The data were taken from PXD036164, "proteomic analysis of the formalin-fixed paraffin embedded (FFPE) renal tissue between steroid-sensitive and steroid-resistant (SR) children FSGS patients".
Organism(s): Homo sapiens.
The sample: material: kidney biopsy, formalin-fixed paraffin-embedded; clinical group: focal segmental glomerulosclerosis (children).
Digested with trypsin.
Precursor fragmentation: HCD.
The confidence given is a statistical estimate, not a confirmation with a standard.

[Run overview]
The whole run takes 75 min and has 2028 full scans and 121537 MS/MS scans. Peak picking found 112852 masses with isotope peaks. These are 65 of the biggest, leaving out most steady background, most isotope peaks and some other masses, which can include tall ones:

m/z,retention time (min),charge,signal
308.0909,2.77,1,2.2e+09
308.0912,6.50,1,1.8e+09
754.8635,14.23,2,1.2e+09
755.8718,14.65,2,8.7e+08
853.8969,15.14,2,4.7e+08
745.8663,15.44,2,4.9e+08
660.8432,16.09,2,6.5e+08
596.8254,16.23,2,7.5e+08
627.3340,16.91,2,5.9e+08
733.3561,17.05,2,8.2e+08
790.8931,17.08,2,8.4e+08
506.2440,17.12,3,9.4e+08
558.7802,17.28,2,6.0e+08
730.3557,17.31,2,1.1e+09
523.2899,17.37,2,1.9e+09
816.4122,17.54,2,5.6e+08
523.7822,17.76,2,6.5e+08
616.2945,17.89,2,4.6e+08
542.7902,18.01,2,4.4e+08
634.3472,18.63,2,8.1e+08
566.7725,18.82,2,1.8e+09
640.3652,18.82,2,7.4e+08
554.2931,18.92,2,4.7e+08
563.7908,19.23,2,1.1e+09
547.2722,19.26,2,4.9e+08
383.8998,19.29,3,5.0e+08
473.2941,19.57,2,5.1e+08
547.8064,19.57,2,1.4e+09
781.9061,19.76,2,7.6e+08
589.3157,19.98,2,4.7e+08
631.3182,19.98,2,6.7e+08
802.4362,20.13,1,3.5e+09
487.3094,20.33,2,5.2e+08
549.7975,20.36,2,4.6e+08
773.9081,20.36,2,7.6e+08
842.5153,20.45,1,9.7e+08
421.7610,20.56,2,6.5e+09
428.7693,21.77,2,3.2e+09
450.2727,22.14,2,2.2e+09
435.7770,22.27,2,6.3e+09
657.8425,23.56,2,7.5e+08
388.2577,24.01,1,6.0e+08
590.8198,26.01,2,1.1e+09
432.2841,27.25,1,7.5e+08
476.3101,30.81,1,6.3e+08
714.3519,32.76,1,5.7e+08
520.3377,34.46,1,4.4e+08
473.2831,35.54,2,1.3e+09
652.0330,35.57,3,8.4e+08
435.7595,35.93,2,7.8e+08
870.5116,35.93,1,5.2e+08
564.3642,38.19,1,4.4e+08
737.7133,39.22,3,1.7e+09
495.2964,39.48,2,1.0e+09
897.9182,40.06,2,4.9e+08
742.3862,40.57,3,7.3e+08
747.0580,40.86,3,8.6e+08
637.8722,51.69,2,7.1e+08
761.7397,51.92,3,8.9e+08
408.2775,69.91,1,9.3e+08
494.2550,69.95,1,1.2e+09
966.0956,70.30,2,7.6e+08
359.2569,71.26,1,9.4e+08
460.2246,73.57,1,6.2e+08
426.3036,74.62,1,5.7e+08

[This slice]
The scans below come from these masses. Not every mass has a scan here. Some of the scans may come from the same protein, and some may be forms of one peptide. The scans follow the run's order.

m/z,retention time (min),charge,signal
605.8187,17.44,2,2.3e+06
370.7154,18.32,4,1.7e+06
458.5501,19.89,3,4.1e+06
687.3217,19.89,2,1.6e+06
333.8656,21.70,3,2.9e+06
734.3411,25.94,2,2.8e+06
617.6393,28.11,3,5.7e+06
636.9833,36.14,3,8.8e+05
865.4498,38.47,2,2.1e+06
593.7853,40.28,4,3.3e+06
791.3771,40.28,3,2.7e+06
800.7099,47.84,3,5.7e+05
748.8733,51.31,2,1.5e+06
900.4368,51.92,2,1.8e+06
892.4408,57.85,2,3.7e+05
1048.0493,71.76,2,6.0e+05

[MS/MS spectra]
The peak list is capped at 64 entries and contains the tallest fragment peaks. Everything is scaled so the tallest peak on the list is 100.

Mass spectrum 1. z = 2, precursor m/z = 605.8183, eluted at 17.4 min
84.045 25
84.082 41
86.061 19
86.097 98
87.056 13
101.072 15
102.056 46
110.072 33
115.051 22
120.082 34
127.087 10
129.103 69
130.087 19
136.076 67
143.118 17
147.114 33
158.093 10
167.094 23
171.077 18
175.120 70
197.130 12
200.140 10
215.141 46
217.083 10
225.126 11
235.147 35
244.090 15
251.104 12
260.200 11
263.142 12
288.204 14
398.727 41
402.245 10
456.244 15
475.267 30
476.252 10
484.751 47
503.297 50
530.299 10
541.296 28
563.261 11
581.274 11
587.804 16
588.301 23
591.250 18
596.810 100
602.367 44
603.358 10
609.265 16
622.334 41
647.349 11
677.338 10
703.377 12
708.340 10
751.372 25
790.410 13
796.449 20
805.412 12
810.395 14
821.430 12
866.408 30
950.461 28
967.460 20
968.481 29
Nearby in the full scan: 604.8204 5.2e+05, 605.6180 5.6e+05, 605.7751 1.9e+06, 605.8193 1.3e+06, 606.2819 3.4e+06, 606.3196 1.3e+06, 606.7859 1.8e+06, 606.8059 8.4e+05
Marked peaks:
175.120,y1 +R
288.204,y2 +L
402.245,y3 +N
503.297,y4 +T
602.367,y5 +V
796.449,y6 +H[Carbamidomethyl]
398.727,y6++
456.244,y7++ +D
968.481,y8 +G
484.751,y8++
541.296,y9++ +L
609.265,b5
708.340,b6 +V
158.093,y1-NH3
225.126,b2-H2O
591.250,b5-H2O
102.056,a1
215.141,a2
581.274,a5
596.810,precursor-H2O++
84.045,immonium E-H2O
86.097,immonium L/I
87.056,immonium N
110.072,immonium H
Possible peptides: {"ELGDH[Carbamidomethyl]VTNLR": "75%"}
Source protein: Ferritin heavy chain (FTH1, P02794), if the peptide is right

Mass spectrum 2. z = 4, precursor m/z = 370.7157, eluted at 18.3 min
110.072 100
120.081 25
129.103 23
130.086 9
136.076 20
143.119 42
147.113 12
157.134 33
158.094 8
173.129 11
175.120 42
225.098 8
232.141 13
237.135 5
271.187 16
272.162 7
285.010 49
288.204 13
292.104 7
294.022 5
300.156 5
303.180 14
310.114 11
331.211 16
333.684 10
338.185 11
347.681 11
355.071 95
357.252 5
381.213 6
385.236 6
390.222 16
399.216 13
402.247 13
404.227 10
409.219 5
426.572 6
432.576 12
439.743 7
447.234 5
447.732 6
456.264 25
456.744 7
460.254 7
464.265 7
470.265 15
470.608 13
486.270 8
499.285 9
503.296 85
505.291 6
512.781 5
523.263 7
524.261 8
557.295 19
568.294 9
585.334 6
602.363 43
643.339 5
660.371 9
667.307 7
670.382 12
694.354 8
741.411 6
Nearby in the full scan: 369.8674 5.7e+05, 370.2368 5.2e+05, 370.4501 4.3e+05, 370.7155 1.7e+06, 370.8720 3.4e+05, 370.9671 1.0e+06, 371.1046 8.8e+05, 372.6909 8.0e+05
Marked peaks:
175.120,y1 +R
288.204,y2 +L
402.247,y3 +N
503.296,y4 +T
602.363,y5 +V
512.781,y9++
432.576,y11+++ +K[Methyl]E
470.265,y12+++ +I
741.411,b7
439.743,b8++ +H
158.094,y1-NH3
486.270,y4-NH3
585.334,y5-NH3
447.234,y8-H2O++
447.732,y8-NH3++
568.294,y10-H2O++
157.134,a2
300.156,internal-ELG
310.114,internal-GDH
338.185,internal-HVT
110.072,immonium H
Possible peptides: {"AIK[Methyl]ELGDHVTNLR": "65%", "AIKE[Methyl]LGDHVTNLR": "20%"}
Too few site-determining ions to place the modification firmly.
Source protein: Ferritin heavy chain (FTH1, P02794)

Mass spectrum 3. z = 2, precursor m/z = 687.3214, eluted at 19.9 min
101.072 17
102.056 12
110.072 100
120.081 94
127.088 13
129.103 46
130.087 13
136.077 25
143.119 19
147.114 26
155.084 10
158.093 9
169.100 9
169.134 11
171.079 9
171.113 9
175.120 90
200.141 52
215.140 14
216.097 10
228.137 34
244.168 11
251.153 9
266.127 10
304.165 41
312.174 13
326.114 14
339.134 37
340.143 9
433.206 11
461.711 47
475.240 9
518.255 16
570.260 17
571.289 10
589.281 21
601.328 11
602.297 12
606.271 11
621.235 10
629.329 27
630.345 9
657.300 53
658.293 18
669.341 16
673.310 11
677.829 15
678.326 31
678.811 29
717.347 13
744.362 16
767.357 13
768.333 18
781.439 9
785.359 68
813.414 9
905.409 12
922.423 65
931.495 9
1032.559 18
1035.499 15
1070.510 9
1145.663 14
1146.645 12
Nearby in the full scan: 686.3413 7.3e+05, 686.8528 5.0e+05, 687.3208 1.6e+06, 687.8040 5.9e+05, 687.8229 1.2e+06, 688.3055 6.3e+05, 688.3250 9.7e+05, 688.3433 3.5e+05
Marked peaks:
175.120,y1 +R
304.165,y2 +E
433.206,y3 +E
570.260,y4 +H
657.300,y5 +S
785.359,y6 +Q
922.423,y7 +H
461.711,y7++
1035.499,y8 +L
518.255,y8++
339.134,b2 +[Formyl]-YF
589.281,b4 +LH
717.347,b5 +Q
158.093,y1-NH3
767.357,y6-H2O
768.333,y6-NH3
905.409,y7-NH3
678.326,precursor-H2O++
678.811,precursor-NH3++
251.153,internal-LH
266.127,internal-HQ
101.072,immonium Q
102.056,immonium E
110.072,immonium H
120.081,immonium F
136.077,immonium Y
Possible peptides: {"[Formyl]-YFLHQSHEER": "90%"}
Source protein: Ferritin heavy chain (FTH1, P02794)

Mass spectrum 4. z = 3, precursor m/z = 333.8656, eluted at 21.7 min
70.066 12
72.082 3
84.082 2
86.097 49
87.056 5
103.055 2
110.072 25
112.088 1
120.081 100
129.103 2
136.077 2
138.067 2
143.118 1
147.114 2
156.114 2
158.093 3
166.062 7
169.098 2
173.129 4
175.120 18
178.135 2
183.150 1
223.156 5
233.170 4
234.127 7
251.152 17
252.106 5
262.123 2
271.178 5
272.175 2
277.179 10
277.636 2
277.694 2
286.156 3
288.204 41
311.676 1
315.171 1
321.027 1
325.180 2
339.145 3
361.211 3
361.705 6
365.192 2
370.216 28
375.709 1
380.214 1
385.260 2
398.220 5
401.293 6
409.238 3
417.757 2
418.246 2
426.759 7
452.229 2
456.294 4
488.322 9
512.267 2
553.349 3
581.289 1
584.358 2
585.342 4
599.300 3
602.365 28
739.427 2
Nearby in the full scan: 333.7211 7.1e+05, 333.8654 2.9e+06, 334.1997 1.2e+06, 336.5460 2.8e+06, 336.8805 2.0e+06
Marked peaks:
175.120,y1 +R
288.204,y2 +L
401.293,y3 +I
488.322,y4 +S
602.365,y5 +N
739.427,y6 +H
370.216,y6++
426.759,y7++ +L
398.220,b3 +FLH
512.267,b4 +N
599.300,b5 +S
158.093,y1-NH3
271.178,y2-NH3
584.358,y5-H2O
585.342,y5-NH3
361.211,y6-H2O++
361.705,y6-NH3++
417.757,y7-H2O++
418.246,y7-NH3++
380.214,b3-H2O
581.289,b5-H2O
223.156,internal-LH-CO
251.152,internal-LH
339.145,internal-HNS
365.192,internal-LHN
452.229,internal-LHNS
86.097,immonium L/I
87.056,immonium N
110.072,immonium H
112.088,immonium R-NH3
120.081,immonium F
Possible peptides: {"FLHNSILR": "90%", "HLFNIISR": "5%"}
Different peptides fit this precursor.

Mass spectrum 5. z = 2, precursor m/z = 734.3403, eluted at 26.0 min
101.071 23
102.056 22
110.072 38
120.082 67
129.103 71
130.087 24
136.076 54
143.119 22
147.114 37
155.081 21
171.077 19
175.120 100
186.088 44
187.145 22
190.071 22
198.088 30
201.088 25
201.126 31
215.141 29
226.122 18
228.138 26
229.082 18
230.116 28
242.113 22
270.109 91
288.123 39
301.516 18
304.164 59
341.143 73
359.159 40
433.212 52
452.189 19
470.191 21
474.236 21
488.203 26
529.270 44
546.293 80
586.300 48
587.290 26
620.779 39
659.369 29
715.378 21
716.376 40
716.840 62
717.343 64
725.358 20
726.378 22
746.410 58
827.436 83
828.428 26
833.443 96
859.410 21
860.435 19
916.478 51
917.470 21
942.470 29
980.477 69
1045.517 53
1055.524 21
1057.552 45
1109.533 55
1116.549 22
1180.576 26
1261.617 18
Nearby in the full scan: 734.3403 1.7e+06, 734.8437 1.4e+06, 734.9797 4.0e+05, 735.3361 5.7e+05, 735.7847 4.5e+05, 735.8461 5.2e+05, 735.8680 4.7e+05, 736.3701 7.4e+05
Marked peaks:
175.120,y1 +R
304.164,y2 +E
433.212,y3 +E
546.293,y4 +L
746.410,y6 +SI
833.443,y7 +S
980.477,y8 +M[Oxidation]
1109.533,y9 +E
288.123,b3 +[Formyl]-TGT
359.159,b4 +A
488.203,b5 +E
529.270,y4-NH3
916.478,y8-CH4SO
270.109,b3-H2O
341.143,b4-H2O
470.191,b5-H2O
102.056,a1
230.116,internal-GTA
Possible peptides: {"[Formyl]-TGTAEM[Oxidation]SSILEER": "90%"}
Source protein: ATP synthase F(1) complex subunit alpha, mitochondrial (ATP5F1A, P25705)

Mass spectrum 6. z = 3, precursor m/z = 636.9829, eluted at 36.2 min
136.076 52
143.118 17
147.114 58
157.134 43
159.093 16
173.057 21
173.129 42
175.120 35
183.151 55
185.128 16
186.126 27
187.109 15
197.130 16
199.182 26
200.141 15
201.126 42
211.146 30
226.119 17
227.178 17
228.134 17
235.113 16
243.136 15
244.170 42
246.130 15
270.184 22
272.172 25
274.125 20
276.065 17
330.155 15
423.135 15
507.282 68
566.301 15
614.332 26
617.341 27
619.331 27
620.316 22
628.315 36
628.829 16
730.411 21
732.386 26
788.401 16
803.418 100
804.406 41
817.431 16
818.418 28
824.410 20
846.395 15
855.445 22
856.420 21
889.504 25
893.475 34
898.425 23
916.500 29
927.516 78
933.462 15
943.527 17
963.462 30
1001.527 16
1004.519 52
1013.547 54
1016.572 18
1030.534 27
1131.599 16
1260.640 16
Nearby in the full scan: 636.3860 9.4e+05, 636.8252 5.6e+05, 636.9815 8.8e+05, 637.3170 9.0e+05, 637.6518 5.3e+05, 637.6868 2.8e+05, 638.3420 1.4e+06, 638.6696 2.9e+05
Marked peaks:
147.114,y1 +K
617.341,y5
730.411,y6 +L
893.475,y7 +Y
1030.534,y8 +H
1131.599,y9 +T
566.301,y9++
1260.640,y10 +E
818.418,y13++ +DFI
898.425,y14++ +C[Carbamidomethyl]
274.125,b2 +LC[Carbamidomethyl]
243.136,y4-H2O++
246.130,a2
136.076,immonium Y
Possible peptides: {"LC[Carbamidomethyl]DFIETHYLNEQVK": "99%"}
Source protein: Ferritin heavy chain (FTH1, P02794)

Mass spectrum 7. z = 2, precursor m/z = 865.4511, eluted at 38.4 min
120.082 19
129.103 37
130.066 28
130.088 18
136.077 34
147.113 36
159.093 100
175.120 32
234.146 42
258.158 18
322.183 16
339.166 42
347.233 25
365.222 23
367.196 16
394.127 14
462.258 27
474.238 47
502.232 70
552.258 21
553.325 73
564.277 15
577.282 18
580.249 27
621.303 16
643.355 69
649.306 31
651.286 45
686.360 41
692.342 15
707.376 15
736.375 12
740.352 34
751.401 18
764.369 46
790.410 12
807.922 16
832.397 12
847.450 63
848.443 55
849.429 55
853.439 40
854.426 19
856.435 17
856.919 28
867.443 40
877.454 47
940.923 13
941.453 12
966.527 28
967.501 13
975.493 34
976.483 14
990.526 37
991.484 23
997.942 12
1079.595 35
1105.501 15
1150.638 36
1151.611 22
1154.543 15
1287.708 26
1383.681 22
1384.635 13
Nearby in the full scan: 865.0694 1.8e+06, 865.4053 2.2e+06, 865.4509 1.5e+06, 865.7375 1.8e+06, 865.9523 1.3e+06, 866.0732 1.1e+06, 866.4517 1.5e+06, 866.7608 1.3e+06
Marked peaks:
147.113,y1 +K
234.146,y2 +S
347.233,y3 +L
462.258,y4 +D
577.282,y5 +D
740.352,y6 +Y
853.439,y7 +I
966.527,y8 +I
1079.595,y9 +L
1150.638,y10 +A
1287.708,y11 +H
580.249,b5
651.286,b6 +A
764.369,b7 +L
877.454,b8 +I
990.526,b9 +I
1383.681,b12 +YDD
692.342,b12++
129.103,y1-H2O
130.088,y1-NH3
552.258,a5
736.375,a7
856.435,precursor-H2O++
856.919,precursor-NH3++
394.127,internal-YDD
136.077,immonium Y
Possible peptides: {"[Formyl]-DNGKHALIIYDDLSK": "80%", "DNGK[Formyl]HALIIYDDLSK": "10%"}
Too few site-determining ions to place the modification firmly.
Source protein: ATP synthase F(1) complex subunit alpha, mitochondrial (ATP5F1A, P25705)

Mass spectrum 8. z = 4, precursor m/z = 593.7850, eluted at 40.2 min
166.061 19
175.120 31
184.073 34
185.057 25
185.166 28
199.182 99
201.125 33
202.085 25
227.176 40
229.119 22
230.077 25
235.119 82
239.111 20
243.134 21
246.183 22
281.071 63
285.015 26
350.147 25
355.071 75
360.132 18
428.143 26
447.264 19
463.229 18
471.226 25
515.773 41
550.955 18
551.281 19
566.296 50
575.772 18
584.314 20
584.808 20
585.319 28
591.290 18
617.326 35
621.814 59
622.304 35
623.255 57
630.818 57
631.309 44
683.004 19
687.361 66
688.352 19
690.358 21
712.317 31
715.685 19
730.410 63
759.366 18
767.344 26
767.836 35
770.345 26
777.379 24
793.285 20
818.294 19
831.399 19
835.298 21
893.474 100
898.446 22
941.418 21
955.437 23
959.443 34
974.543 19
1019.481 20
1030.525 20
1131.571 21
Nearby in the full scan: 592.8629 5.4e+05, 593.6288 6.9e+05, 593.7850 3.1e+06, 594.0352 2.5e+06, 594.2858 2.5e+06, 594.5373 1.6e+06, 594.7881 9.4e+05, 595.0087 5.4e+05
Against scan 6, the neutral mass is about 463.18 Da heavier. Recurring here: scan 6's y6, y7, y8 and y9++.
Marked peaks:
246.183,y2 +VK
617.326,y5 +NEQ
730.410,y6 +L
893.474,y7 +Y
1030.525,y8 +H
515.773,y8++
1131.571,y9 +T
566.296,y9++
630.818,y10++ +E
687.361,y11++ +I
230.077,b2 +ND
621.814,y10-H2O++
622.304,y10-NH3++
835.298,b7-NH3
202.085,a2
350.147,internal-DPH
463.229,internal-DPHL
Possible peptides: {"NDPHLC[Carbamidomethyl]DFIETHYLNEQVK": "99%"}
Source protein: Ferritin heavy chain (FTH1, P02794)

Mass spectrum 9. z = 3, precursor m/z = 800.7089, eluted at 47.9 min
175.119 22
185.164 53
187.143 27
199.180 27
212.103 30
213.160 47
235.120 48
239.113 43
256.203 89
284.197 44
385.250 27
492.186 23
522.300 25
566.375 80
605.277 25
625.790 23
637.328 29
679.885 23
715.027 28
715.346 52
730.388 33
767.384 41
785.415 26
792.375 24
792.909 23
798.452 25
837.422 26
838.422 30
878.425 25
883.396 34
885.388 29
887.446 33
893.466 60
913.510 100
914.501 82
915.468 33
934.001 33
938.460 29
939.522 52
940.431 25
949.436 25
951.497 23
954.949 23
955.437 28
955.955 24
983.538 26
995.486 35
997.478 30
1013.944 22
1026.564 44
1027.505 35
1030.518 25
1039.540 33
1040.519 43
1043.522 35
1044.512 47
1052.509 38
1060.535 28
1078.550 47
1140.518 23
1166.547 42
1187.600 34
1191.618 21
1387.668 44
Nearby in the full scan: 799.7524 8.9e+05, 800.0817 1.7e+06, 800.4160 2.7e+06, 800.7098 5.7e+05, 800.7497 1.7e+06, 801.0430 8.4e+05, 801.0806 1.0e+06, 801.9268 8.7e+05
Marked peaks:
893.466,y7
1030.518,y8 +H
954.949,y15++
492.186,b4
605.277,b5 +L
1013.944,b16++
883.396,b14-H2O++
Possible peptides: {"[Formyl]-NDPHLC[Carbamidomethyl]DFIETHYLNEQVK": "30%"}
Source protein: Ferritin heavy chain (FTH1, P02794), if the peptide is right

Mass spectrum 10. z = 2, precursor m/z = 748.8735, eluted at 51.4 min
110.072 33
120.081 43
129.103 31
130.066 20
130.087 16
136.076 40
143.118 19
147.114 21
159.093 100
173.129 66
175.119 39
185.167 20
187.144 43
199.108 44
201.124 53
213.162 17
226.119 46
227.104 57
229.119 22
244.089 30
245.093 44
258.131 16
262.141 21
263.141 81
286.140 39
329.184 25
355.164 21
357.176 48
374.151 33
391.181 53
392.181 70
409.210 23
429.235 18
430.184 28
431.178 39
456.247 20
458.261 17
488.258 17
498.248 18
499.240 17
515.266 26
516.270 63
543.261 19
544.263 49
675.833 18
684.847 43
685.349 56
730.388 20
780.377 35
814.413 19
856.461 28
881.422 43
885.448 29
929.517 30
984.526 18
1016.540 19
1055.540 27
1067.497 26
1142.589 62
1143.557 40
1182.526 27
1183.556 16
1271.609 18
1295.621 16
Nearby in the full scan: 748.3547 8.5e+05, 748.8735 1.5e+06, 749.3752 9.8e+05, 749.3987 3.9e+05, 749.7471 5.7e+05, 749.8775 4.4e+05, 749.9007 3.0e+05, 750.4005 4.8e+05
Marked peaks:
147.114,y1 +K
262.141,y2 +D
409.210,y3 +F
685.349,y5 +YL
814.413,y6 +E
885.448,y7 +A
1055.540,y9 +GL
1142.589,y10 +S
1271.609,y11 +E
684.847,y12++ +P
226.119,b3 +GAP
355.164,b4 +E
129.103,y1-H2O
130.087,y1-NH3
392.181,y3-NH3
675.833,y12-H2O++
329.184,internal-SGLA
120.081,immonium F
136.076,immonium Y
Possible peptides: {"GAPESGLAEYLFDK": "99%"}
Source protein: Ferritin heavy chain (FTH1, P02794)

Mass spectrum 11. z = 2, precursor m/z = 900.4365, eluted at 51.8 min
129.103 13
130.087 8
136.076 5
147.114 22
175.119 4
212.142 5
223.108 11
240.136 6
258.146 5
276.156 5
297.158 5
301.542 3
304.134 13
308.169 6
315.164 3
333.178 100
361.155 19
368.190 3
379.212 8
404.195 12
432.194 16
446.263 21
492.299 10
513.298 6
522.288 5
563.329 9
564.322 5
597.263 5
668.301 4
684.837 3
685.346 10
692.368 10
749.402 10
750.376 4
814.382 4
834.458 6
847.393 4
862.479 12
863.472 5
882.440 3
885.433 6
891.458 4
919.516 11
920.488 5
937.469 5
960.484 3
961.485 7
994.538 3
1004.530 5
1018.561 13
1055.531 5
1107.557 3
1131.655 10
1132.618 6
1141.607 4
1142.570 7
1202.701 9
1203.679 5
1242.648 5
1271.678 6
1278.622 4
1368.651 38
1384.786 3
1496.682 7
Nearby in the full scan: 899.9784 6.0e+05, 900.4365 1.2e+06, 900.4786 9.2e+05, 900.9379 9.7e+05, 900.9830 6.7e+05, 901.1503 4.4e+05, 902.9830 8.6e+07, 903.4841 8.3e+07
Against scan 10, the neutral mass is about 303.13 Da heavier. Shared peaks include scan 10's y1, y5, y7, y9, y10 and y12++.
Marked peaks:
147.114,y1 +K
522.288,y4 +LFD
685.346,y5 +Y
885.433,y7 +AE
1055.531,y9 +GL
1142.570,y10 +S
1368.651,y12 +PE
684.837,y12++
304.134,b2 +K[Formyl]M[Oxidation]
361.155,b3 +G
432.194,b4 +A
130.087,y1-NH3
240.136,b2-CH4SO
368.190,b4-CH4SO
129.103,a1
404.195,a4
258.146,internal-SGL
136.076,immonium Y
Possible peptides: {"K[Formyl]M[Oxidation]GAPESGLAEYLFDK": "90%"}
Source protein: Ferritin heavy chain (FTH1, P02794)

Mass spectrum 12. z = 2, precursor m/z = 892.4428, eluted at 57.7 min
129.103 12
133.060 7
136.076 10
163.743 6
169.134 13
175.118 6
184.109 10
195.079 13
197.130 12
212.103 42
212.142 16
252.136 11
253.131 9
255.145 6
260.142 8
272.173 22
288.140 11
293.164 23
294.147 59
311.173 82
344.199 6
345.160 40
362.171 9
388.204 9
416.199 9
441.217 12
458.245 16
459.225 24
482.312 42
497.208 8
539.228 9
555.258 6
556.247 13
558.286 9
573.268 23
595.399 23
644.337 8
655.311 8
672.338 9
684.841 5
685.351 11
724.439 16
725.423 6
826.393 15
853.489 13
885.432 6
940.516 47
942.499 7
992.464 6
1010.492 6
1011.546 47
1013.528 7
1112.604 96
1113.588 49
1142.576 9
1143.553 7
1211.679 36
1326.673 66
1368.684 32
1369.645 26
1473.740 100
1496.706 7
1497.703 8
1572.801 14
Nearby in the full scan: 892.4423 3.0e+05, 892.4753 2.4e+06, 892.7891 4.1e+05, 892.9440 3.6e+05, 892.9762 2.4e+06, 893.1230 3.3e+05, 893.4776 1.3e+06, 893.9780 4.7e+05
Marked peaks: no ion series assigned
Possible peptides: unidentified

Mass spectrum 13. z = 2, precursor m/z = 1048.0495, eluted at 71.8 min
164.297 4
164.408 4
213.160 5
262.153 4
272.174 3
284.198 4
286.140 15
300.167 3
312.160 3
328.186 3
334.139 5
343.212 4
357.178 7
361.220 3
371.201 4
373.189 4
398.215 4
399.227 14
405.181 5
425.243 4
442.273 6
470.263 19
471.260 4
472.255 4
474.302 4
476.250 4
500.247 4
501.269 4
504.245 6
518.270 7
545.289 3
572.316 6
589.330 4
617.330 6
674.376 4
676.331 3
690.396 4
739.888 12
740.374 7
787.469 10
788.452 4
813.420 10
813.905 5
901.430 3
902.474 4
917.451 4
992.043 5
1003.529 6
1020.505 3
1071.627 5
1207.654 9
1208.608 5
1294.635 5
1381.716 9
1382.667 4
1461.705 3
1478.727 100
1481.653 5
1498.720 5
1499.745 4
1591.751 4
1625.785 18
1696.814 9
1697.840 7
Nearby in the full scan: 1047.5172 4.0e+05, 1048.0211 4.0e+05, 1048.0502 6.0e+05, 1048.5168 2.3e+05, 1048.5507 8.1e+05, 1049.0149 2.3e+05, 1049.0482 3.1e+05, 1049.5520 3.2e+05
Marked peaks:
262.153,y2 +SR
361.220,y3 +V
474.302,y4 +I
674.376,y6 +AE
787.469,y7 +L
1003.529,y9 +TD
1207.654,y11 +GF
1381.716,y13 +SS
1478.727,y14 +P
739.888,y14++
1625.785,y15 +F
813.420,y15++
286.140,b3 +ADV
399.227,b4 +L
470.263,b5 +A
617.330,b6 +F
343.212,y3-H2O
1461.705,y14-NH3
213.160,internal-VL
284.198,internal-VLA
328.186,internal-DVL
Possible peptides: {"ADVLAFPSSGFTDLAEIVSR": "99%"}
Source protein: Patatin-like phospholipase domain-containing protein 6 (PNPLA6, Q8IY17)

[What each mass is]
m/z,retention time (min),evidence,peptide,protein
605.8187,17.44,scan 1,ELGDH[Carbamidomethyl]VTNLR (uncertain),"FTH1, if the peptide is right"
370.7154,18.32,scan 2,AIK[Methyl]ELGDHVTNLR (site uncertain),FTH1
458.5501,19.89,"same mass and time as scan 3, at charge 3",[Formyl]-YFLHQSHEER,FTH1
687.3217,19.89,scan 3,[Formyl]-YFLHQSHEER,FTH1
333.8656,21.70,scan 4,FLHNSILR,-
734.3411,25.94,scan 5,[Formyl]-TGTAEM[Oxidation]SSILEER,ATP5F1A
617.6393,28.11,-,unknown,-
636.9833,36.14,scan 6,LC[Carbamidomethyl]DFIETHYLNEQVK,FTH1
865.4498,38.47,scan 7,[Formyl]-DNGKHALIIYDDLSK (site uncertain),ATP5F1A
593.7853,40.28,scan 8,NDPHLC[Carbamidomethyl]DFIETHYLNEQVK,FTH1
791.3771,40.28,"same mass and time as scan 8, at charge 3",NDPHLC[Carbamidomethyl]DFIETHYLNEQVK,FTH1
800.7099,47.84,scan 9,[Formyl]-NDPHLC[Carbamidomethyl]DFIETHYLNEQVK (only a guess),"FTH1, if the peptide is right"
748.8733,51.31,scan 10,GAPESGLAEYLFDK,FTH1
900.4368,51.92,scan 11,K[Formyl]M[Oxidation]GAPESGLAEYLFDK,FTH1
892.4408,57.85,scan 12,unknown,-
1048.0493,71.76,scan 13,ADVLAFPSSGFTDLAEIVSR,PNPLA6

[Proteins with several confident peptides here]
- Scans 2, 3, 6, 8, 10 and 11: 6 peptides of Ferritin heavy chain (FTH1, P02794). These scans cover residues 55-64 and 126-173 of its 183 residues. Scans 1 and 9 may belong here too.
- Scans 5 and 7: 2 peptides of ATP synthase F(1) complex subunit alpha, mitochondrial (ATP5F1A, P25705). These scans cover residues 46-58 and 302-316 of its 553 residues.